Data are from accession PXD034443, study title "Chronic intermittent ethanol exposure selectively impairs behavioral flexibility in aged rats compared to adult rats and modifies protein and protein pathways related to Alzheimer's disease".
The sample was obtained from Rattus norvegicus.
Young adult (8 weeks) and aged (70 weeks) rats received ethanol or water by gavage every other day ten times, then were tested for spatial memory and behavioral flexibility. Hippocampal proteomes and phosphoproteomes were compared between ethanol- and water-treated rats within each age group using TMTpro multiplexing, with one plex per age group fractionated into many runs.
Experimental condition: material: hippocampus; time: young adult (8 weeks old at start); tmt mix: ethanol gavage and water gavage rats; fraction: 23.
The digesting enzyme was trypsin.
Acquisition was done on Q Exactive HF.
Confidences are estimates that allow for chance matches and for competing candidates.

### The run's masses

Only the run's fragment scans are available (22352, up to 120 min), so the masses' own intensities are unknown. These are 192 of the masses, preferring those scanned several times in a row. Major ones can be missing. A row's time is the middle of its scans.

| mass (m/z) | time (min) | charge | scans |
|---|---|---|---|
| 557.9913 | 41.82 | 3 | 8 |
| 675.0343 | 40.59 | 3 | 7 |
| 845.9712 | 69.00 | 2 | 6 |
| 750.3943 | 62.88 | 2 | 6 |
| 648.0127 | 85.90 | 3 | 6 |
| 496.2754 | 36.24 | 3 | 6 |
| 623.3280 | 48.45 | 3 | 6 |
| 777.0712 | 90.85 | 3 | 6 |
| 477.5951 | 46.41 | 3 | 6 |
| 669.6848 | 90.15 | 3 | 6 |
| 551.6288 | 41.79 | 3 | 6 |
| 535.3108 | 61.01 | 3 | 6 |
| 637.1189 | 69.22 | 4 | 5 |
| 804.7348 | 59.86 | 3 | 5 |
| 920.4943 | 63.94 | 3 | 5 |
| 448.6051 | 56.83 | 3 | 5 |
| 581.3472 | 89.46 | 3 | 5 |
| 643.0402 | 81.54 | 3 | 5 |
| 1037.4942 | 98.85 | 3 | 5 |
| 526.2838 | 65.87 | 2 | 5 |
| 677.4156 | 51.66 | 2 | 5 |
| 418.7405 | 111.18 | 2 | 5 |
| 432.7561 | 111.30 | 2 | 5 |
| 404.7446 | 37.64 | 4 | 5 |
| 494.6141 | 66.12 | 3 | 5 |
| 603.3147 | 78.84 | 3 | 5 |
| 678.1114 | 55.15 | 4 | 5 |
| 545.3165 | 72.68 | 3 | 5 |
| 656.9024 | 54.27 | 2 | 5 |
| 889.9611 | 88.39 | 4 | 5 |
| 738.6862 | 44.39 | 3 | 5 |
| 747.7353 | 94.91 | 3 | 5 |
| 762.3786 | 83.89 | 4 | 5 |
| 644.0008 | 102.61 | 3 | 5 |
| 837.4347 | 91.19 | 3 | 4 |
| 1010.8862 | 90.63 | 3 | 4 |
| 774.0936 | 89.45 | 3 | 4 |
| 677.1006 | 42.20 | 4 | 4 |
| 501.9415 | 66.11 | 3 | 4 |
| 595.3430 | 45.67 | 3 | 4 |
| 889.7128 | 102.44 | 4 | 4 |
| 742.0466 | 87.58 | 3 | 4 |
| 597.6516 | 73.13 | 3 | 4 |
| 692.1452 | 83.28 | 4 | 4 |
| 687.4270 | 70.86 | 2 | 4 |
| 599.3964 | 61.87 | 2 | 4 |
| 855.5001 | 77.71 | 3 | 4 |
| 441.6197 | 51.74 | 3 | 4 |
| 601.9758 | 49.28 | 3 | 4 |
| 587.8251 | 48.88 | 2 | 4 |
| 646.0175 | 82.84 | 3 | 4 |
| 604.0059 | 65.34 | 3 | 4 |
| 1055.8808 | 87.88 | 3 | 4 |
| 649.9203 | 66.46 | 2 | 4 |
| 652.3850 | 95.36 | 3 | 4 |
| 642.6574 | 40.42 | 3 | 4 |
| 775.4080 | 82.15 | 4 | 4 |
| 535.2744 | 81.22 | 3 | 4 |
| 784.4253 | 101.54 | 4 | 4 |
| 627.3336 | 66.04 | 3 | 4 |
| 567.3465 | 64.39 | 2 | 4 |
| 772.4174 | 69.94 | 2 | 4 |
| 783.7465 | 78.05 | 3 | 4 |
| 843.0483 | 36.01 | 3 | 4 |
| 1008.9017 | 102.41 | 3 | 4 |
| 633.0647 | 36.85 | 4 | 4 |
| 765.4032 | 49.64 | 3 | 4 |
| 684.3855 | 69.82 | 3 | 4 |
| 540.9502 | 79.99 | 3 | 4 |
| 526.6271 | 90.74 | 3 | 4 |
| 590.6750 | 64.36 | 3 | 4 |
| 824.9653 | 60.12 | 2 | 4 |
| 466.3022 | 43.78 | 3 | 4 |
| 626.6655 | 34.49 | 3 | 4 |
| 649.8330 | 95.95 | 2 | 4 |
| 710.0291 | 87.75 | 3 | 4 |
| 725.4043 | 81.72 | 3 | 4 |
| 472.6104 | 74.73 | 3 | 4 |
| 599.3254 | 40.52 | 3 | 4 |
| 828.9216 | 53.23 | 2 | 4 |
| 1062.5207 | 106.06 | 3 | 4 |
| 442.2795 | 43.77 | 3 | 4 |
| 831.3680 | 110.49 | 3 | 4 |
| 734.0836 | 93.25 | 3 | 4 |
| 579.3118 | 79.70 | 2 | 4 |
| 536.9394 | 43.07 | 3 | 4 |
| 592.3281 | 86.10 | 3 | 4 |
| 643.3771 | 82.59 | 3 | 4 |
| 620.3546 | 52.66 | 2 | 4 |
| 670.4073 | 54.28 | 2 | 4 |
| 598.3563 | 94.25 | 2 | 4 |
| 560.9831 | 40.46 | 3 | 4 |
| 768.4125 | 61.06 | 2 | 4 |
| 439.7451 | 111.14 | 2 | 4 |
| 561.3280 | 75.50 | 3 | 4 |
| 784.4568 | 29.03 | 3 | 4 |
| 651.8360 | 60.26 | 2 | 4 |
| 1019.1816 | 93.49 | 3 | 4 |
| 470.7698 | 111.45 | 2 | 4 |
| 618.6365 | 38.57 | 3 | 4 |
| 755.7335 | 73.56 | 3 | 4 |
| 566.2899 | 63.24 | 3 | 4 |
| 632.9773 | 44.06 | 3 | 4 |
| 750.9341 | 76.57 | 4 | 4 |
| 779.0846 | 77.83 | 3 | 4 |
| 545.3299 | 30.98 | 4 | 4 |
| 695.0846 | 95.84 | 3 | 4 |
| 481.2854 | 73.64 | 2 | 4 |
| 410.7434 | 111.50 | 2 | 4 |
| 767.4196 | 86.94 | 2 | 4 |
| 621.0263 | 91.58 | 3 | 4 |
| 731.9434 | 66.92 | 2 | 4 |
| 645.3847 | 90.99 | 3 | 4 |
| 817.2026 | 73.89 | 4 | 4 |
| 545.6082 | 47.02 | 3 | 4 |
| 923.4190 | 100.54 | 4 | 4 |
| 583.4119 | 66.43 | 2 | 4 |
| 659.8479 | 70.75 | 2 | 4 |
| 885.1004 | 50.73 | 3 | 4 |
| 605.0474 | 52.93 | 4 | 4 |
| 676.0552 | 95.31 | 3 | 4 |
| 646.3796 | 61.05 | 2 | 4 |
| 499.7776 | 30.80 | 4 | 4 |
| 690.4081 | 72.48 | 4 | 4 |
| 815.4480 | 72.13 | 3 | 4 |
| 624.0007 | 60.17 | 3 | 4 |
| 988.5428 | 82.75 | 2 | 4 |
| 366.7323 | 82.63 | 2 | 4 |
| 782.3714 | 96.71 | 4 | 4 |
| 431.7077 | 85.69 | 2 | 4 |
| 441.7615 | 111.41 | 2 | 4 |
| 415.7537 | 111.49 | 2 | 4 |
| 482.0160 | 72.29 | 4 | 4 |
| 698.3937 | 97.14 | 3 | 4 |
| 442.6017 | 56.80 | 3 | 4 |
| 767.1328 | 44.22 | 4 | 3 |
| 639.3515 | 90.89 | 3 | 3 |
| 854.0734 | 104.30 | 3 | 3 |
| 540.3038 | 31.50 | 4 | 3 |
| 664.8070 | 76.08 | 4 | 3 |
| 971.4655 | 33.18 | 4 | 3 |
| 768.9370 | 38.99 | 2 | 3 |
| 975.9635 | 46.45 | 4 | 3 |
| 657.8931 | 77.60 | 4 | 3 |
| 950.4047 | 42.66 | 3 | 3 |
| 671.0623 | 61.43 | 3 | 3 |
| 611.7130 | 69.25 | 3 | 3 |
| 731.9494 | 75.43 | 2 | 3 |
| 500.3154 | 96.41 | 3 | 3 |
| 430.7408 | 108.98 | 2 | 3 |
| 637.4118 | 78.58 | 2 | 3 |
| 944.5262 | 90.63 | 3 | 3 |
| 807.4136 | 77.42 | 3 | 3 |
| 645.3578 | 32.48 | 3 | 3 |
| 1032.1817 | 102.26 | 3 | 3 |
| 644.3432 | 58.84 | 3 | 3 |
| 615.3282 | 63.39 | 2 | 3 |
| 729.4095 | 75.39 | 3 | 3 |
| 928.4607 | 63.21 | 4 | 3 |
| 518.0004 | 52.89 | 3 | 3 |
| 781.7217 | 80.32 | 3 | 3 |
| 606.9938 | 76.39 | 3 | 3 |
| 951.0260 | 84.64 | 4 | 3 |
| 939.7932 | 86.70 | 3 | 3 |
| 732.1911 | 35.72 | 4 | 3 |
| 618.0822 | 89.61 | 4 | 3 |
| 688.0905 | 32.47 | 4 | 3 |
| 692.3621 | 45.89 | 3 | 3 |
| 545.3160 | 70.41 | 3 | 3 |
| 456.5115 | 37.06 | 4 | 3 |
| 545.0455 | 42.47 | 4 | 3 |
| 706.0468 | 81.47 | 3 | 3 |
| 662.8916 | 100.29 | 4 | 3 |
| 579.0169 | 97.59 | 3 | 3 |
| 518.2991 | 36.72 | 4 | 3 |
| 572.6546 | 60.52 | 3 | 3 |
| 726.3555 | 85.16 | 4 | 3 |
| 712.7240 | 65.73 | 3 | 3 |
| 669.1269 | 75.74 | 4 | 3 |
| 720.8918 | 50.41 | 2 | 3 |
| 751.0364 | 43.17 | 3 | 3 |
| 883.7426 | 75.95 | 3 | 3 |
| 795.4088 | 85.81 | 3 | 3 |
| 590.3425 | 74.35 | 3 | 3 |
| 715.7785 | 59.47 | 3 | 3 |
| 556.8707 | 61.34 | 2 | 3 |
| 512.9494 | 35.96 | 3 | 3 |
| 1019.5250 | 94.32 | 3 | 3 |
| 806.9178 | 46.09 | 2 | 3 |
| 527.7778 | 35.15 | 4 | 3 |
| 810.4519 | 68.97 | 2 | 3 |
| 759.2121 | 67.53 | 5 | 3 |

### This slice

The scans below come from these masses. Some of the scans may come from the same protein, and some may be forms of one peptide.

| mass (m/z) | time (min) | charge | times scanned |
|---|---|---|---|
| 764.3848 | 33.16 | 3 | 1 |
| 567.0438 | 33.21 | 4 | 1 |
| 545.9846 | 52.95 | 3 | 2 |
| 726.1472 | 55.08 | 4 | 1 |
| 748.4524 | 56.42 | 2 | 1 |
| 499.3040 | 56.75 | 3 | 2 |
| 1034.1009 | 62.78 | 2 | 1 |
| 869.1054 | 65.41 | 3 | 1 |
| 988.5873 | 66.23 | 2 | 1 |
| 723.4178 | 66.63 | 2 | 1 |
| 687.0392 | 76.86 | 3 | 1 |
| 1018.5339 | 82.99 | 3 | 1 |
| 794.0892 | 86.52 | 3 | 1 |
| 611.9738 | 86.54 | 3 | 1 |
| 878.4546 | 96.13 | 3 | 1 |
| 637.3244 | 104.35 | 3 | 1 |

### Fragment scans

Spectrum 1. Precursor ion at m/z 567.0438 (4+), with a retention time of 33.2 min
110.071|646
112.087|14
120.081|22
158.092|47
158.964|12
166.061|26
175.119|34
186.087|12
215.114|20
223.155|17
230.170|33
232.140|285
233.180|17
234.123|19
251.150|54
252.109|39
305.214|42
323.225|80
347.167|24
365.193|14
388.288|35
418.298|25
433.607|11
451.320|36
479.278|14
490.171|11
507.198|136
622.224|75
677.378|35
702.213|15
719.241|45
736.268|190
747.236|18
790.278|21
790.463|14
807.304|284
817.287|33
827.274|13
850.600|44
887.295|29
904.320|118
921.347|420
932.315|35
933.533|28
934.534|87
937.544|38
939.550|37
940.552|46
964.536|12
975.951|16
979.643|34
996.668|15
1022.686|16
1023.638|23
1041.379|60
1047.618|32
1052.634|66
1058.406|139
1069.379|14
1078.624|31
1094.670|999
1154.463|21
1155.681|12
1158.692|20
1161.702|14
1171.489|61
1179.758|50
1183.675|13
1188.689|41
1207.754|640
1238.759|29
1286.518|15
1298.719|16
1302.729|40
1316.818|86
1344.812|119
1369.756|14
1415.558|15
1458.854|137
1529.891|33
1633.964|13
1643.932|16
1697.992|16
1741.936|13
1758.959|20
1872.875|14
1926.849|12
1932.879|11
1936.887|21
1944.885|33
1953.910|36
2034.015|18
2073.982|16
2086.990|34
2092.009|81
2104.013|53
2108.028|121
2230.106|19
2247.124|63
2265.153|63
Call: (tmtpro)-LK(tmtpro)EDLHNANDC(cam)DGR [0.99]
Protein: SRSF protein kinase 1 (Srpk1, A0A9K3Y6Q8)
Interpreted peaks: 175.12 y1; 232.14 y2; 347.17 y3; 507.20 y4; 622.22 y5; 736.27 y6; 807.30 y7; 921.35 y8; 1058.41 y9; 1171.49 y10; 1286.52 y11; 1415.56 y12; 418.30 b1; 850.60 b2; 979.64 b3; 1094.67 b4; 1207.75 b5; 1344.81 b6; 1458.85 b7; 1529.89 b8; 1643.93 b9; 1758.96 b10; 2034.02 b12; 158.09 y1-NH3; 215.11 y2-NH3; 490.17 y4-NH3; 719.24 y6-NH3; 790.28 y7-NH3; 904.32 y8-NH3; 1041.38 y9-NH3; 1154.46 y10-NH3; 1741.94 b10-NH3; 1179.76 a5; 1316.82 a6; 2265.15 precursor; 186.09 internal NA; 223.16 internal LH-CO; 251.15 internal LH; 252.11 internal HN; 365.19 internal LHN; 677.38 internal K(tmtpro)ED; 790.46 internal K(tmtpro)EDL; 110.07 immonium H; 112.09 immonium R-NH3; 305.21 tag ion

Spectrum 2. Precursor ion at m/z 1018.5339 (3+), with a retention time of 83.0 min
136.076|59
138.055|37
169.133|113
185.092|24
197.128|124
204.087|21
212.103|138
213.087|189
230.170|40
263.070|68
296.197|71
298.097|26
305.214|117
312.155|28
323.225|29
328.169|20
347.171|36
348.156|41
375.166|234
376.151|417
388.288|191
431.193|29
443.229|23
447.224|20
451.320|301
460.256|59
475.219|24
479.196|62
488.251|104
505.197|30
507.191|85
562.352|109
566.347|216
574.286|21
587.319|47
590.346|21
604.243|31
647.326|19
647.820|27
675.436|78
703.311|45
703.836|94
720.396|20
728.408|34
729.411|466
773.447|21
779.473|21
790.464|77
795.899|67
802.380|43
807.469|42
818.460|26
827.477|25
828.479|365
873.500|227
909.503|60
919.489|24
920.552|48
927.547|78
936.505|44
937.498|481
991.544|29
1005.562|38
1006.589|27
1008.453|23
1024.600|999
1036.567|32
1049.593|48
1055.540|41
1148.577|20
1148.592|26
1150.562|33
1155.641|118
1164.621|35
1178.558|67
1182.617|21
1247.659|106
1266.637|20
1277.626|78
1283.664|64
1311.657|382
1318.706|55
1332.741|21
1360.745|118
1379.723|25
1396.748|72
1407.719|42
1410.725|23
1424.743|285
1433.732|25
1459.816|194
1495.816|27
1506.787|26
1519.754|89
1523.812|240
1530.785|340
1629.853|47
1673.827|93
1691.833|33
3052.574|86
Call: M(ox)DLEK(tmtpro)PNYIVPDYMPVVYDK(tmtpro) [0.99]
Protein: Cytoplasmic dynein 1 heavy chain 1 (Dync1h1, P38650)
Interpreted peaks: 451.32 y1; 566.35 y2; 729.41 y3; 828.48 y4; 927.55 y5; 1024.60 y6; 1155.64 y7; 1318.71 y8; 1433.73 y9; 1530.79 y10; 1629.85 y11; 263.07 b2; 376.15 b3; 505.20 b4; 937.50 b5; 1148.59 b7; 1311.66 b8; 1424.74 b9; 1523.81 b10; 1006.59 y6-H2O; 312.16 b3-CH4SO; 873.50 b5-CH4SO; 919.49 b5-H2O; 1247.66 b8-CH4SO; 647.33 b8-H2O++; 647.82 b8-NH3++; 1360.75 b9-CH4SO; 1407.72 b9-NH3; 1459.82 b10-CH4SO; 1506.79 b10-NH3; 348.16 a3; 909.50 a5; 1283.66 a8; 1396.75 a9; 1495.82 a10; 169.13 internal VP-CO; 185.09 internal PD-CO; 197.13 internal VP; 212.10 internal PN; 213.09 internal PD; 296.20 internal PVV; 328.17 internal MPV; 375.17 internal PNY; 475.22 internal VPDY; 488.25 internal PNYI; 507.19 internal PDYM; 562.35 internal EK(tmtpro); 574.29 internal PVVYD; 587.32 internal PNYIV; 604.24 internal PDYMP; 675.44 internal LEK(tmtpro); 703.31 internal PDYMPV; 773.45 internal EK(tmtpro)PN; 790.46 internal DLEK(tmtpro); 807.47 internal K(tmtpro)PNY; 136.08 immonium Y; 305.21 tag ion

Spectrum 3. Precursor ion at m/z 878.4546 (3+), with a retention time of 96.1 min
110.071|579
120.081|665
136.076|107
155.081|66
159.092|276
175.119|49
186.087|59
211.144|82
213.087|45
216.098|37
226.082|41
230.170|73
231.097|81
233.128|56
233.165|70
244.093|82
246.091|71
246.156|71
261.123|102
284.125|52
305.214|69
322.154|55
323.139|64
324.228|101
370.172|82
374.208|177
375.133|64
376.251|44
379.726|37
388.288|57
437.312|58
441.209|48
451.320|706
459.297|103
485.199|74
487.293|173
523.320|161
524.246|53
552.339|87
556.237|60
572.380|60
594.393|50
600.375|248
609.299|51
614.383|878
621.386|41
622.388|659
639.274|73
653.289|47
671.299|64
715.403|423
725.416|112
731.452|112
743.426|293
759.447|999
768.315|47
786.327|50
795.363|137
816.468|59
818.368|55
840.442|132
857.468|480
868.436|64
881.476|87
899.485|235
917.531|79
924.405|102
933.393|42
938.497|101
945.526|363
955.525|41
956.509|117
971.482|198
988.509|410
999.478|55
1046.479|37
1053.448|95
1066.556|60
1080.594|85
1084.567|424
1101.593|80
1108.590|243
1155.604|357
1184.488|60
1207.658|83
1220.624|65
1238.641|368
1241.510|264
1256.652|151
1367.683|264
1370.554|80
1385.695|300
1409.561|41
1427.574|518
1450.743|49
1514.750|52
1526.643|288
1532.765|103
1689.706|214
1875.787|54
Call: YPLIIDPSGQATEFIMNEYK(tmtpro) [0.90]; else PYLIIDPSGQATEFIMNEYK(tmtpro) [0.10]
These differ by one swap of neighbours.
Protein: Cytoplasmic dynein 1 heavy chain 1 (Dync1h1, P38650)
Interpreted peaks under the best match: 451.32 y1; 614.38 y2; 743.43 y3; 857.47 y4; 988.51 y5; 1101.59 y6; 261.12 b2; 374.21 b3; 487.29 b4; 600.38 b5; 715.40 b6; 899.49 b8; 956.51 b9; 1084.57 b10; 1155.60 b11; 1256.65 b12; 1385.70 b13; 1532.77 b14; 725.42 y3-H2O; 840.44 y4-NH3; 971.48 y5-NH3; 881.48 b8-H2O; 938.50 b9-H2O; 1066.56 b10-H2O; 1238.64 b12-H2O; 1367.68 b13-H2O; 1514.75 b14-H2O; 233.13 a2; 459.30 a4; 572.38 a5; 186.09 internal GQ; 211.14 internal PL; 213.09 internal DP; 216.10 internal NE-CO; 226.08 internal NE-H2O; 231.10 internal TE; 244.09 internal NE; 246.09 internal MN; 324.23 internal PLI; 370.17 internal PSGQ; 375.13 internal MNE; 437.31 internal PLII; 441.21 internal PSGQA; 552.34 internal PLIID; 120.08 immonium F; 136.08 immonium Y; 305.21 tag ion

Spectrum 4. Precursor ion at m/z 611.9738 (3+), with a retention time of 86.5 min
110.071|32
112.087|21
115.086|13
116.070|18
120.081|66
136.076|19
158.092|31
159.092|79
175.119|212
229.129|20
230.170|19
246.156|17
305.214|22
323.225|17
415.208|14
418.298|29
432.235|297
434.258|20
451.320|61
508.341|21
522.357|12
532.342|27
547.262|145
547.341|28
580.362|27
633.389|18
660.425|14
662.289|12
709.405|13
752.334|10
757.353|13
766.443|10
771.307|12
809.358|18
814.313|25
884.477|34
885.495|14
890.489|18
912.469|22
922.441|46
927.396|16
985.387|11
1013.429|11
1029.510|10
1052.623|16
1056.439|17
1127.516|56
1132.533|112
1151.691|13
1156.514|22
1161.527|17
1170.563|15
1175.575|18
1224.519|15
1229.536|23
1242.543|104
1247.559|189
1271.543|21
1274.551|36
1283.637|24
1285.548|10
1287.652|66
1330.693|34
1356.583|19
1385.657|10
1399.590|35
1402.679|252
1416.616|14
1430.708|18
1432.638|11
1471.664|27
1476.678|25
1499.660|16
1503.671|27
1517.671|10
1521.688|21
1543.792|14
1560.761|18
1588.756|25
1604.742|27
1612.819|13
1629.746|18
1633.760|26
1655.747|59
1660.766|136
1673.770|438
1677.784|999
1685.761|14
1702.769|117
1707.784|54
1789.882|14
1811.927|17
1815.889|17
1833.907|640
Call: (tmtpro)-LNTQEIFDDWAR, carrying a sodium ion in place of a proton (+21.982 Da) at an undetermined site [0.90]
Protein: Cytoplasmic dynein 1 heavy chain 1 (Dync1h1, P38650)
Interpreted peaks: 175.12 y1; 246.16 y2; 432.24 y3; 547.26 y4; 662.29 y5; 809.36 y6; 922.44 y7; 1416.62 y11; 418.30 b1; 532.34 b2; 633.39 b3; 912.47 b5; 1287.65 b8; 1402.68 b9; 1588.76 b10; 158.09 y1-NH3; 229.13 y2-NH3; 415.21 y3-NH3; 1056.44 y8-NH3; 1285.55 y10-NH3; 1399.59 y11-NH3; 1385.66 b9-NH3; 884.48 a5; 1560.76 a10; 1833.91 precursor; 112.09 immonium R-NH3; 120.08 immonium F; 159.09 immonium W; 305.21 tag ion

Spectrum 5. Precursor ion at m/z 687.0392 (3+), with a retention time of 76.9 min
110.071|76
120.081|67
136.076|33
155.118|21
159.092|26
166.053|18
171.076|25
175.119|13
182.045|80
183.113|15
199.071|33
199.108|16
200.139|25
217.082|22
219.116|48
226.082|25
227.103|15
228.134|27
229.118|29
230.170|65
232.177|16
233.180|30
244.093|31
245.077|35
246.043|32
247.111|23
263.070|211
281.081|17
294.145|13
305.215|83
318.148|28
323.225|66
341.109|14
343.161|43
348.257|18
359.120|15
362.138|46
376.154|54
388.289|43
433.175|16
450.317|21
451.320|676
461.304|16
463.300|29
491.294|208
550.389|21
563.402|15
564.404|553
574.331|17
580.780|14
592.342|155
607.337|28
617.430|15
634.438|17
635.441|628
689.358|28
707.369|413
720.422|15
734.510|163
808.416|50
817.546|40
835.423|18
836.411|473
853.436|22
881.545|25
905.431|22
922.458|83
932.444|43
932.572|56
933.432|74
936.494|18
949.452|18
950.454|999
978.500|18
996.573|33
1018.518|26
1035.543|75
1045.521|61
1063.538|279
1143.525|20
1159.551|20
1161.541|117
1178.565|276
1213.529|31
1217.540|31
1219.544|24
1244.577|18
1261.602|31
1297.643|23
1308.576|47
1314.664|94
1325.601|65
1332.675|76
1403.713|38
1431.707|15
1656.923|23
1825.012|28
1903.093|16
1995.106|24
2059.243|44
Call: (tmtpro)-WTDENIDM(ox)VALK(tmtpro) [0.99]
Protein: Cytoplasmic dynein 1 heavy chain 1 (Dync1h1, P38650)
Interpreted peaks: 451.32 y1; 564.40 y2; 635.44 y3; 734.51 y4; 881.55 y5; 996.57 y6; 491.29 b1; 592.34 b2; 707.37 b3; 836.41 b4; 950.45 b5; 1063.54 b6; 1178.57 b7; 1325.60 b8; 617.43 y3-H2O; 817.55 y5-CH4SO; 932.57 y6-CH4SO; 574.33 b2-H2O; 689.36 b3-H2O; 932.44 b5-H2O; 933.43 b5-NH3; 1045.52 b6-H2O; 1161.54 b7-NH3; 1261.60 b8-CH4SO; 1308.58 b8-NH3; 1431.71 b10-CH4SO; 463.30 a1; 808.42 a4; 922.46 a5; 1035.54 a6; 199.07 internal TD-H2O; 200.14 internal NI-CO; 217.08 internal TD; 219.12 internal M(ox)V-CO; 226.08 internal EN-H2O; 228.13 internal NI; 229.12 internal ID; 244.09 internal EN; 245.08 internal DE; 247.11 internal M(ox)V; 263.07 internal DM(ox); 318.15 internal M(ox)VA; 341.11 internal DEN-H2O; 343.16 internal NID; 359.12 internal DEN; 362.14 internal DM(ox)V; 376.15 internal IDM(ox); 433.18 internal DM(ox)VA; 159.09 immonium W; 305.22 tag ion

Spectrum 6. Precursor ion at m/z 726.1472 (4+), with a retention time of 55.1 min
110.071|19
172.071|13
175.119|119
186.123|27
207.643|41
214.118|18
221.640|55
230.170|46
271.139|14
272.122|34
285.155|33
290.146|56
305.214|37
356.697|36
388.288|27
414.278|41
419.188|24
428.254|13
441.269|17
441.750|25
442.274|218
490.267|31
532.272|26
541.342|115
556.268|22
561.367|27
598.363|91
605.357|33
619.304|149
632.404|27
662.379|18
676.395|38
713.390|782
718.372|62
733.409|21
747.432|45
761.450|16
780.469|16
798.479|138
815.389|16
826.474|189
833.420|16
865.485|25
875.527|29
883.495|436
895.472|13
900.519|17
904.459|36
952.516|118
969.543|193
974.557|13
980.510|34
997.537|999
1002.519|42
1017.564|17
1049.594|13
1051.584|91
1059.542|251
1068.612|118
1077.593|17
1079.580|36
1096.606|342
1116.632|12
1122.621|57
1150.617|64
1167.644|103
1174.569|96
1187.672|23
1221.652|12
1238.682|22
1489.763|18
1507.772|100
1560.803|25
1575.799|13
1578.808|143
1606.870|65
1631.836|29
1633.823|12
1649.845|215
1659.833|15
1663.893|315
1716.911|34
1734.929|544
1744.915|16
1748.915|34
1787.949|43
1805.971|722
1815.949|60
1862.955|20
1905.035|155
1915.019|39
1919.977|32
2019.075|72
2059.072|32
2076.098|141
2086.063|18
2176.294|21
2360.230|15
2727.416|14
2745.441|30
Call: (tmtpro)-HVGDLGNVAAGK(tmtpro)DGVANVSIEDR [0.99]
Protein: Superoxide dismutase [Cu-Zn] (Sod1, P07632)
Interpreted peaks: 175.12 y1; 290.15 y2; 419.19 y3; 532.27 y4; 619.30 y5; 718.37 y6; 1002.52 y9; 1059.54 y10; 1174.57 y11; 1606.87 y12; 1663.89 y13; 1734.93 y14; 1805.97 y15; 1905.04 y16; 2019.08 y17; 2076.10 y18; 442.27 b1; 221.64 b1++; 541.34 b2; 598.36 b3; 713.39 b4; 826.47 b5; 883.50 b6; 997.54 b7; 1096.61 b8; 1167.64 b9; 1238.68 b10; 815.39 y7-NH3; 1716.91 y14-H2O; 1787.95 y15-H2O; 2059.07 y18-NH3; 865.49 b6-H2O; 980.51 b7-NH3; 490.27 b7-H2O++; 1079.58 b8-NH3; 1150.62 b9-NH3; 1221.65 b10-NH3; 414.28 a1; 798.48 a5; 969.54 a7; 1068.61 a8; 172.07 internal GN; 186.12 internal NV-CO; 214.12 internal NV; 271.14 internal GNV; 272.12 internal VGD; 285.16 internal LGN; 561.37 internal AGK(tmtpro); 605.36 internal GK(tmtpro)D; 632.40 internal AAGK(tmtpro); 662.38 internal GK(tmtpro)DG; 676.40 internal AGK(tmtpro)D; 110.07 immonium H; 305.21 tag ion

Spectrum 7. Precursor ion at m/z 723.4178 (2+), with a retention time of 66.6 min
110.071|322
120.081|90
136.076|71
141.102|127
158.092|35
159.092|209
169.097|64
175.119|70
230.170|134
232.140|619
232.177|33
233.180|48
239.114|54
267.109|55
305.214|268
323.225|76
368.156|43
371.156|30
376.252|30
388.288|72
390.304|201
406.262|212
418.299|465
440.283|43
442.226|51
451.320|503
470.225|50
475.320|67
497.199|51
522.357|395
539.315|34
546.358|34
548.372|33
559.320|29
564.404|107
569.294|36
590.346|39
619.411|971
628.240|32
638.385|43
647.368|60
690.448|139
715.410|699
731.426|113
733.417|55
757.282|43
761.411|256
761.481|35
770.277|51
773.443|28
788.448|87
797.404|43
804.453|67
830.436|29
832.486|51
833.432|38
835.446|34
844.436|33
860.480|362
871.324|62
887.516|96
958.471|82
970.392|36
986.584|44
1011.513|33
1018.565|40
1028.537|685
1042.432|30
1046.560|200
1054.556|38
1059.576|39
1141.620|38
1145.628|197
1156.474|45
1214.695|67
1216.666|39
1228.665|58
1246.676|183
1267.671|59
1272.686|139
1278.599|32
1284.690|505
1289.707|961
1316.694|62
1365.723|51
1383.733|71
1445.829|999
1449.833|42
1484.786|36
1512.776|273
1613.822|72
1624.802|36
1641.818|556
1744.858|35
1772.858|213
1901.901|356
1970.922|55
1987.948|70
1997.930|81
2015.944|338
Call: (tmtpro)-LPTDGVVLDGR [0.99]
Protein: Low-density lipoprotein receptor-related protein 11 (Lrp11, F1M753)
Interpreted peaks: 175.12 y1; 232.14 y2; 559.32 y5; 715.41 y7; 830.44 y8; 1028.54 y10; 418.30 b1; 731.43 b4; 788.45 b5; 887.52 b6; 986.58 b7; 1214.70 b9; 158.09 y1-NH3; 1011.51 y10-NH3; 390.30 a1; 1445.83 precursor; 371.16 internal PTDG; 470.23 internal PTDGV; 569.29 internal PTDGVV; 305.21 tag ion
Probable second peptide in the scan: (tmtpro)-TPSGNVWVTHEEMENLAAPAK(tmtpro), 4+, precursor 723.13. Ions: 451.32 y1; 522.36 y2; 590.35 b3; 619.41 y3; 647.37 b4; 690.45 y4; 761.41 b5; 761.48 y5; 860.48 b6; 1046.56 b7; 1145.63 b8; 1246.68 b9; 1383.73 b10; 1512.78 b11; 1641.82 b12; 1772.86 b13; 1901.90 b14; 2015.94 b15

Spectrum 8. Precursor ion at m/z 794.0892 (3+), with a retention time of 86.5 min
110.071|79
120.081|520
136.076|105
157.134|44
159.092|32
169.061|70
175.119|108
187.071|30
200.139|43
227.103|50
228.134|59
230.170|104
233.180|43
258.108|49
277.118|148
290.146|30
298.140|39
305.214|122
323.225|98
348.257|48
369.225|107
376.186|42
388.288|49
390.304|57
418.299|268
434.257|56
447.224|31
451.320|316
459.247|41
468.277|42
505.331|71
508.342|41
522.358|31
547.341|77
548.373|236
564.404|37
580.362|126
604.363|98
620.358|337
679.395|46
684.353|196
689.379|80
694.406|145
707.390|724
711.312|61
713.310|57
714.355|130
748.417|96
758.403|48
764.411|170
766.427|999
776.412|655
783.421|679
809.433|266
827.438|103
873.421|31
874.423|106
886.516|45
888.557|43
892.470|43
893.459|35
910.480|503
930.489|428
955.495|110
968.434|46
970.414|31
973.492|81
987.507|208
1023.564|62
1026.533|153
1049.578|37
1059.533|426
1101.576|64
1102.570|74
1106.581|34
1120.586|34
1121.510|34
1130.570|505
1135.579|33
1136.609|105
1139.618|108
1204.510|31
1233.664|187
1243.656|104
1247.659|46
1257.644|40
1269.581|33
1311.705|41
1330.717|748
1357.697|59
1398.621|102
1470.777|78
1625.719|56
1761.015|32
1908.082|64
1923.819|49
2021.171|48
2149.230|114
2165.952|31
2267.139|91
Call: (tmtpro)-YSEVFEAINITN(deam)NEK(tmtpro) [0.98]
Protein: Casein kinase II subunit alpha (Csnk2a1, P19139)
Interpreted peaks: 451.32 y1; 580.36 y2; 694.41 y3; 809.43 y4; 910.48 y5; 1023.56 y6; 468.28 b1; 684.35 b3; 783.42 b4; 930.49 b5; 1059.53 b6; 1130.57 b7; 1243.66 b8; 1357.70 b9; 1470.78 b10; 892.47 y5-H2O; 893.46 y5-NH3; 1120.59 y7-NH3; 1233.66 y8-NH3; 1102.57 a7; 376.19 internal EVF; 447.22 internal VFEA; 120.08 immonium F; 136.08 immonium Y; 305.21 tag ion

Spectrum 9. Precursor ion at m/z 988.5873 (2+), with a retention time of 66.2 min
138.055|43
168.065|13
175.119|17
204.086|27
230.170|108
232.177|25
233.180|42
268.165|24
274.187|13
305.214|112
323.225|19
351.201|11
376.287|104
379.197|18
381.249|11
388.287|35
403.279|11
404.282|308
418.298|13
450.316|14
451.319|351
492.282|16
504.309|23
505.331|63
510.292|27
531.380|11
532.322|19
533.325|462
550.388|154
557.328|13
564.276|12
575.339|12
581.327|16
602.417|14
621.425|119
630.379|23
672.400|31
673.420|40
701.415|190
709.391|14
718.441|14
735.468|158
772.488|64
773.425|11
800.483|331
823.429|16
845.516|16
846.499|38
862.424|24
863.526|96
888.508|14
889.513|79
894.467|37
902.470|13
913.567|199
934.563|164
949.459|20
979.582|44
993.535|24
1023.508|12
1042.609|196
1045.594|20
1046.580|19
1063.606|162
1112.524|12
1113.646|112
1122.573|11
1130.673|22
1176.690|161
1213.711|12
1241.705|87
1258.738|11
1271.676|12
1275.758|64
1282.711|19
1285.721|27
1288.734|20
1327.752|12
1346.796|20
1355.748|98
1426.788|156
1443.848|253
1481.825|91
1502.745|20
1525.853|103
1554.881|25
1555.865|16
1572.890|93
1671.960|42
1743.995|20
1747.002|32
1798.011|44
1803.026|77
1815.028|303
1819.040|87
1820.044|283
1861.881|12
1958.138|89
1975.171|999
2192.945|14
Call: (tmtpro)-VEPAVIEAQNAVK(tmtpro) [0.99]
Protein: Cytoplasmic dynein 1 heavy chain 1 (Dync1h1, P38650)
Interpreted peaks: 451.32 y1; 550.39 y2; 621.43 y3; 735.47 y4; 863.53 y5; 934.56 y6; 1063.61 y7; 1176.69 y8; 1275.76 y9; 1346.80 y10; 1443.85 y11; 1572.89 y12; 404.28 b1; 533.33 b2; 630.38 b3; 701.42 b4; 800.48 b5; 913.57 b6; 1042.61 b7; 1113.65 b8; 1241.71 b9; 1355.75 b10; 1426.79 b11; 1525.85 b12; 718.44 y4-NH3; 846.50 y5-NH3; 1045.59 y7-H2O; 1046.58 y7-NH3; 1258.74 y9-NH3; 1554.88 y12-H2O; 1555.87 y12-NH3; 376.29 a1; 505.33 a2; 673.42 a4; 772.49 a5; 1213.71 a9; 1327.75 a10; 979.58 precursor-H2O++; 268.17 internal PAV; 381.25 internal PAVI; 510.29 internal PAVIE; 581.33 internal PAVIEA; 305.21 tag ion

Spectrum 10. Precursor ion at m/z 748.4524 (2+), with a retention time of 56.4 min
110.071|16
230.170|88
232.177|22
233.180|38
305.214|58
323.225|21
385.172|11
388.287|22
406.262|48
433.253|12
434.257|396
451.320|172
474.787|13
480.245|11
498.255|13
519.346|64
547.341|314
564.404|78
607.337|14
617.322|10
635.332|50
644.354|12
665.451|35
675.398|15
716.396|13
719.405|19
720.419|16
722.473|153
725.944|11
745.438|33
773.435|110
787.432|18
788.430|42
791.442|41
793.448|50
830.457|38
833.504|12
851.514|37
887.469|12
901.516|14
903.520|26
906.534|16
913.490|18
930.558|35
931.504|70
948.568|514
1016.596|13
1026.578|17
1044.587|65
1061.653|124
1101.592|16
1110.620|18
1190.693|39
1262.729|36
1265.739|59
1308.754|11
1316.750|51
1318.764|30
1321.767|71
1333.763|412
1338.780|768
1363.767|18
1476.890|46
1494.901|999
Call: (tmtpro)-ELPEGTLK(tmtpro) with an M+1 precursor [0.90]
Interpreted peaks: 451.32 y1; 564.40 y2; 665.45 y3; 722.47 y4; 851.51 y5; 948.57 y6; 474.79 y6++; 1061.65 y7; 434.26 b1; 547.34 b2; 773.44 b4; 830.46 b5; 931.50 b6; 1044.59 b7; 833.50 y5-H2O; 930.56 y6-H2O; 913.49 b6-H2O; 1026.58 b7-H2O; 406.26 a1; 519.35 a2; 745.44 a4; 1016.60 a7; 1494.90 precursor; 385.17 internal PEGT; 498.26 internal PEGTL; 305.21 tag ion

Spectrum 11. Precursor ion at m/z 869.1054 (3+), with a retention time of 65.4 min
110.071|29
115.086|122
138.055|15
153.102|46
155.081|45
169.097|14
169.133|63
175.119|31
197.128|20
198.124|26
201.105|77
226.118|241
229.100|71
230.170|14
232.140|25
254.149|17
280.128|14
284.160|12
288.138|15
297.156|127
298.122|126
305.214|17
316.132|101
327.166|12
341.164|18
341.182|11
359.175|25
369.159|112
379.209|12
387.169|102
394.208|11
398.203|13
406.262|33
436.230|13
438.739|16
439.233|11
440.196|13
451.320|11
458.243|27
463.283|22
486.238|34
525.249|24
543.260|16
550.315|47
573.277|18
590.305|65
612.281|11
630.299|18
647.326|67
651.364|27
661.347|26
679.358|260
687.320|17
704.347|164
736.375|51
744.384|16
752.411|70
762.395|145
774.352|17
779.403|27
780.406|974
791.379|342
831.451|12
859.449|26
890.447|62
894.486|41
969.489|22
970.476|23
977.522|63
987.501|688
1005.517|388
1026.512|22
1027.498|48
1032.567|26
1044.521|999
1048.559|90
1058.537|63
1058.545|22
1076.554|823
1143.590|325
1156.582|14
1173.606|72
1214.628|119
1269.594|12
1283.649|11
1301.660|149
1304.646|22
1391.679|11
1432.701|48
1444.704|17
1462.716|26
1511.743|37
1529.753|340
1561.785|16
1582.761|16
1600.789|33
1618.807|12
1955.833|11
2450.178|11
Call: (tmtpro)-TGSETPQAPMSAVGPVSGGPGGFGR [0.99]
Protein: Paraspeckle component 1 (Pspc1, Q4KLH4)
Interpreted peaks: 175.12 y1; 232.14 y2; 379.21 y3; 436.23 y4; 590.31 y6; 647.33 y7; 704.35 y8; 791.38 y9; 890.45 y10; 987.50 y11; 1044.52 y12; 1143.59 y13; 1214.63 y14; 1301.66 y15; 1432.70 y16; 1529.75 y17; 1600.79 y18; 406.26 b1; 463.28 b2; 550.32 b3; 679.36 b4; 780.41 b5; 1005.52 b7; 1076.55 b8; 1173.61 b9; 1304.65 b10; 1391.68 b11; 1462.72 b12; 1561.79 b13; 1618.81 b14; 573.28 y6-NH3; 630.30 y7-NH3; 687.32 y8-NH3; 774.35 y9-NH3; 969.49 y11-H2O; 970.48 y11-NH3; 1026.51 y12-H2O; 1027.50 y12-NH3; 1283.65 y15-H2O; 1511.74 y17-H2O; 661.35 b4-H2O; 762.40 b5-H2O; 859.45 b6-H2O; 1058.55 b8-H2O; 1156.58 b9-NH3; 1444.70 b12-H2O; 651.36 a4; 752.41 a5; 977.52 a7; 1048.56 a8; 155.08 internal GP; 169.10 internal AP; 169.13 internal PV-CO; 197.13 internal PV; 198.12 internal PQ-CO; 201.11 internal PM-CO; 226.12 internal PQ; 229.10 internal PM; 254.15 internal VGP; 284.16 internal PVS; 297.16 internal PQA; 298.12 internal PMS-H2O; 316.13 internal PMS; 327.17 internal TPQ; 341.18 internal GPVS; 387.17 internal APMS; 394.21 internal PQAP; 398.20 internal TPQA; 486.24 internal PMSAV; 525.25 internal PQAPM; 543.26 internal PMSAVG; 612.28 internal PQAPMS; 305.21 tag ion

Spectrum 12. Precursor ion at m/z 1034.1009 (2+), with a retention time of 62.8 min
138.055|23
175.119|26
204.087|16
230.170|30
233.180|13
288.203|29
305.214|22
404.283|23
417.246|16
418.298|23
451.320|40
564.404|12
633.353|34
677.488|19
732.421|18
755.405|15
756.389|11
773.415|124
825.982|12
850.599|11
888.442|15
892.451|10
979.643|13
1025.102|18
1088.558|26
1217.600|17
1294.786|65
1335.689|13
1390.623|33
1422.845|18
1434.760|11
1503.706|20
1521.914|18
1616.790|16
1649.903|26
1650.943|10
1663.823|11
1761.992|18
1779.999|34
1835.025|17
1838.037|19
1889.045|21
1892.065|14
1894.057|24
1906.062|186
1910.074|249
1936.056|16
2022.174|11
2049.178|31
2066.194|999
Call: (tmtpro)-IK(tmtpro)ETVDQVEELR [0.99]
Protein: Cytoplasmic dynein 1 heavy chain 1 (Dync1h1, P38650)
Interpreted peaks: 175.12 y1; 288.20 y2; 417.25 y3; 773.42 y6; 888.44 y7; 1088.56 y9; 1217.60 y10; 1649.90 y11; 418.30 b1; 850.60 b2; 979.64 b3; 1294.79 b6; 1422.85 b7; 1521.91 b8; 1650.94 b9; 825.98 b9++; 1780.00 b10; 755.41 y6-H2O; 756.39 y6-NH3; 1761.99 b10-H2O; 1025.10 precursor-H2O++; 305.21 tag ion

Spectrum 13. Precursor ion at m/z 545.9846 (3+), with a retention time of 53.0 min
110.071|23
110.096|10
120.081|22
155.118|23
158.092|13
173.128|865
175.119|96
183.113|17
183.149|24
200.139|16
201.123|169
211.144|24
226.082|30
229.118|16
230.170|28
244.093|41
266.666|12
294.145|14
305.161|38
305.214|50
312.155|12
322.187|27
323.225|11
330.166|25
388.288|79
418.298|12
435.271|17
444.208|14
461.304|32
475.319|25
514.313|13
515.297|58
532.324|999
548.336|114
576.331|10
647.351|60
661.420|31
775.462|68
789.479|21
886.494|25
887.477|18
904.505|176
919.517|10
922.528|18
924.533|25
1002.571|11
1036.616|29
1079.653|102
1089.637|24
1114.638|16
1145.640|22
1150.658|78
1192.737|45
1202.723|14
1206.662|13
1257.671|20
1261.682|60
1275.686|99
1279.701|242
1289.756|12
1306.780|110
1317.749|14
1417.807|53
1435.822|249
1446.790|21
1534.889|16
Call: TVENIK(tmtpro)DPLFR [0.99]
Protein: Cytoplasmic dynein 1 heavy chain 1 (Dync1h1, P38650)
Interpreted peaks: 175.12 y1; 322.19 y2; 435.27 y3; 532.32 y4; 266.67 y4++; 647.35 y5; 1079.65 y6; 1192.74 y7; 1306.78 y8; 1435.82 y9; 1534.89 y10; 201.12 b2; 330.17 b3; 444.21 b4; 158.09 y1-NH3; 305.16 y2-NH3; 514.31 y4-H2O; 515.30 y4-NH3; 1289.76 y8-NH3; 1417.81 y9-H2O; 183.11 b2-H2O; 312.16 b3-H2O; 173.13 a2; 183.15 internal PL-CO; 211.14 internal PL; 226.08 internal EN-H2O; 229.12 internal VE; 244.09 internal EN; 548.34 internal K(tmtpro)D; 661.42 internal IK(tmtpro)D; 775.46 internal NIK(tmtpro)D; 789.48 internal ENIK(tmtpro); 120.08 immonium F; 305.21 tag ion

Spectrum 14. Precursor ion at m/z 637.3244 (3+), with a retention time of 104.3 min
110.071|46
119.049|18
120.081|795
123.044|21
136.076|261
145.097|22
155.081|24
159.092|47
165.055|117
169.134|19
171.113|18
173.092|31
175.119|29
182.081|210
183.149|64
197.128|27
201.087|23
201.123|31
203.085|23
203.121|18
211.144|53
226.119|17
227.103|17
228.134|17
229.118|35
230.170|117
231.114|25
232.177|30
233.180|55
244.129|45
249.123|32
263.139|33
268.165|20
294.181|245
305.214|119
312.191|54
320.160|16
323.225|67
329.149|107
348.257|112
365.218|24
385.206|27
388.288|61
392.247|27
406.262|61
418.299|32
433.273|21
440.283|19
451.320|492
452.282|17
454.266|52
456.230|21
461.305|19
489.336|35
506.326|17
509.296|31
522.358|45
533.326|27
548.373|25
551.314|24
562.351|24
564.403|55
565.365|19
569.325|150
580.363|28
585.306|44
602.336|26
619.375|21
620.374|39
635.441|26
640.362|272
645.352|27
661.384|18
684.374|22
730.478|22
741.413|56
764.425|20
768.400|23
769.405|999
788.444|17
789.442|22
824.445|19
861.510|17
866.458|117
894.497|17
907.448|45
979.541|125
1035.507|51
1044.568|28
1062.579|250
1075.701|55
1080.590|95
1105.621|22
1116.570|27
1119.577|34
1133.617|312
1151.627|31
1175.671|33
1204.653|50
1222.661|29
Call: (tmtpro)-TYAEPLTAAMVEFY [0.99]
Protein: Cytoplasmic dynein 1 heavy chain 1 (Dync1h1, P38650)
Interpreted peaks: 182.08 y1; 329.15 y2; 406.26 b1; 569.33 b2; 640.36 b3; 769.41 b4; 866.46 b5; 979.54 b6; 1080.59 b7; 1151.63 b8; 1222.66 b9; 551.31 b2-H2O; 1062.58 b7-H2O; 1133.62 b8-H2O; 1204.65 b9-H2O; 741.41 a4; 145.10 internal TA-CO; 155.08 internal TA-H2O; 173.09 internal TA; 183.15 internal PL-CO; 201.09 internal AE; 201.12 internal VE-CO; 203.09 internal AM; 211.14 internal PL; 226.12 internal TAA-H2O; 227.10 internal EP; 229.12 internal VE; 244.13 internal TAA; 294.18 internal PLT-H2O; 312.19 internal PLT; 454.27 internal PLTAA; 585.31 internal PLTAAM; 120.08 immonium F; 136.08 immonium Y; 305.21 tag ion

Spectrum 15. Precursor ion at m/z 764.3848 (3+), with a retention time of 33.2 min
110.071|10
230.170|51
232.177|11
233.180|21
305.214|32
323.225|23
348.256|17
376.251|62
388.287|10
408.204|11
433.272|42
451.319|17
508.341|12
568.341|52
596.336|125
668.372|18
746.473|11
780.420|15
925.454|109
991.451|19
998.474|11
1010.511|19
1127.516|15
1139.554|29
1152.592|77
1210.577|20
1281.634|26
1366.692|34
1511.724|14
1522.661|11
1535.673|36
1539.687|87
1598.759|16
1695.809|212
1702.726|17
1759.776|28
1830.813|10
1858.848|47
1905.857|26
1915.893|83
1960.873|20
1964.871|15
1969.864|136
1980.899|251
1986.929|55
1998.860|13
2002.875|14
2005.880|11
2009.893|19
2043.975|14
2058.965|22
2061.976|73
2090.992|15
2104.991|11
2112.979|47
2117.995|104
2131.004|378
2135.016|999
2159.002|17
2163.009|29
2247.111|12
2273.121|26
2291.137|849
Call: (tmtpro)-AGYPSTEEARPC(cam)C(cam)GK(tmtpro) [0.99]
Protein: Solute carrier organic anion transporter family member 1C1 (Slco1c1, Q9EPZ7)
Interpreted peaks: 451.32 y1; 508.34 y2; 668.37 y3; 925.45 y5; 1152.59 y7; 1281.63 y8; 1511.72 y10; 1598.76 y11; 1695.81 y12; 1915.89 y14; 376.25 b1; 433.27 b2; 596.34 b3; 780.42 b5; 1010.51 b7; 1139.55 b8; 1366.69 b10; 348.26 a1; 568.34 a3; 2291.14 precursor; 305.21 tag ion

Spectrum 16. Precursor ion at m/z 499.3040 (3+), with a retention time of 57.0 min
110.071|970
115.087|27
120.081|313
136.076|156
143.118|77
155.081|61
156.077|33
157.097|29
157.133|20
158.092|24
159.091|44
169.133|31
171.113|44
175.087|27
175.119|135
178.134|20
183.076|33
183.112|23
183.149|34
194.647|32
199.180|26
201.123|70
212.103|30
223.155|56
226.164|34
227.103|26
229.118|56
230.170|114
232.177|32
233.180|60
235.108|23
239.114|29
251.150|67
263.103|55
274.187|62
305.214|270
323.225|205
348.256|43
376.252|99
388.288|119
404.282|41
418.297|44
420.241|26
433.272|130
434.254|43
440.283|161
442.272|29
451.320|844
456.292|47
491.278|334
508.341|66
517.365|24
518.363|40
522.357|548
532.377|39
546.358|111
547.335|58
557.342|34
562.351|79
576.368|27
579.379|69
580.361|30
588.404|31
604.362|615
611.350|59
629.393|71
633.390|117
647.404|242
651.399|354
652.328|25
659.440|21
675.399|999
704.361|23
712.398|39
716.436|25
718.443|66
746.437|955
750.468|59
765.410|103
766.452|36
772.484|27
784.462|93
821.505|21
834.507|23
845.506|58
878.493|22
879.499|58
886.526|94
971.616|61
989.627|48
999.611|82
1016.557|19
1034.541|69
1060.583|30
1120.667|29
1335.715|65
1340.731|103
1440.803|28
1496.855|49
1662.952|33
Call: (tmtpro)-ADLAAVEAK(tmtpro) [0.99]
Protein: Cytoplasmic dynein 1 heavy chain 1 (Dync1h1, P38650)
Interpreted peaks: 451.32 y1; 226.16 y1++; 522.36 y2; 651.40 y3; 750.47 y4; 821.51 y5; 376.25 b1; 491.28 b2; 604.36 b3; 675.40 b4; 746.44 b5; 845.51 b6; 633.39 y3-H2O; 348.26 a1; 576.37 a3; 647.40 a4; 718.44 a5; 143.12 internal AV-CO; 171.11 internal AV; 201.12 internal DL-CO; 229.12 internal DL; 305.21 tag ion

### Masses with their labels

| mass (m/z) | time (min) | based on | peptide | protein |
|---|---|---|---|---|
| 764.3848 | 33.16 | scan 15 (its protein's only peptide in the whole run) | (tmtpro)-AGYPSTEEARPC(cam)C(cam)GK(tmtpro) | Slco1c1 (rests on one peptide) |
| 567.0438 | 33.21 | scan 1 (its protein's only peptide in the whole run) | (tmtpro)-LK(tmtpro)EDLHNANDC(cam)DGR | Srpk1 (rests on one peptide) |
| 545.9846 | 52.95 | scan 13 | TVENIK(tmtpro)DPLFR | Dync1h1 |
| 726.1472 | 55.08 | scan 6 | (tmtpro)-HVGDLGNVAAGK(tmtpro)DGVANVSIEDR | Sod1 |
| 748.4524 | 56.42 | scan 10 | (tmtpro)-ELPEGTLK(tmtpro) with an M+1 precursor | - |
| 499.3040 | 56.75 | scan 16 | (tmtpro)-ADLAAVEAK(tmtpro) | Dync1h1 |
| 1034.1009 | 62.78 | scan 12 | (tmtpro)-IK(tmtpro)ETVDQVEELR | Dync1h1 |
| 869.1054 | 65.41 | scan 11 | (tmtpro)-TGSETPQAPMSAVGPVSGGPGGFGR | Pspc1 |
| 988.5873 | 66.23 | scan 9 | (tmtpro)-VEPAVIEAQNAVK(tmtpro) | Dync1h1 |
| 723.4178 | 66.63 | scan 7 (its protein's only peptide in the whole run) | (tmtpro)-LPTDGVVLDGR | Lrp11 (rests on one peptide) |
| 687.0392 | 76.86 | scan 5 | (tmtpro)-WTDENIDM(ox)VALK(tmtpro) | Dync1h1 |
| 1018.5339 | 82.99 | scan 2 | M(ox)DLEK(tmtpro)PNYIVPDYMPVVYDK(tmtpro) | Dync1h1 |
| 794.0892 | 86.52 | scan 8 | (tmtpro)-YSEVFEAINITN(deam)NEK(tmtpro) | Csnk2a1 |
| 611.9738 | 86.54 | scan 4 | (tmtpro)-LNTQEIFDDWAR plus a sodium ion in place of a proton (+21.982 Da), site not determined | Dync1h1 |
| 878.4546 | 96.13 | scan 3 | YPLIIDPSGQATEFIMNEYK(tmtpro) | Dync1h1 |
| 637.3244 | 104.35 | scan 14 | (tmtpro)-TYAEPLTAAMVEFY | Dync1h1 |

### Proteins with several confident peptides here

- Scans 2, 3, 4, 5, 9, 12, 13, 14 and 16: 9 peptides of Cytoplasmic dynein 1 heavy chain 1 (Dync1h1, P38650). These scans cover residues 691-702, 2762-2775, 2843-2854, 3111-3130, 3206-3217, 3283-3295, 3461-3469, 3584-3603 and 4399-4409 of its 4644 residues.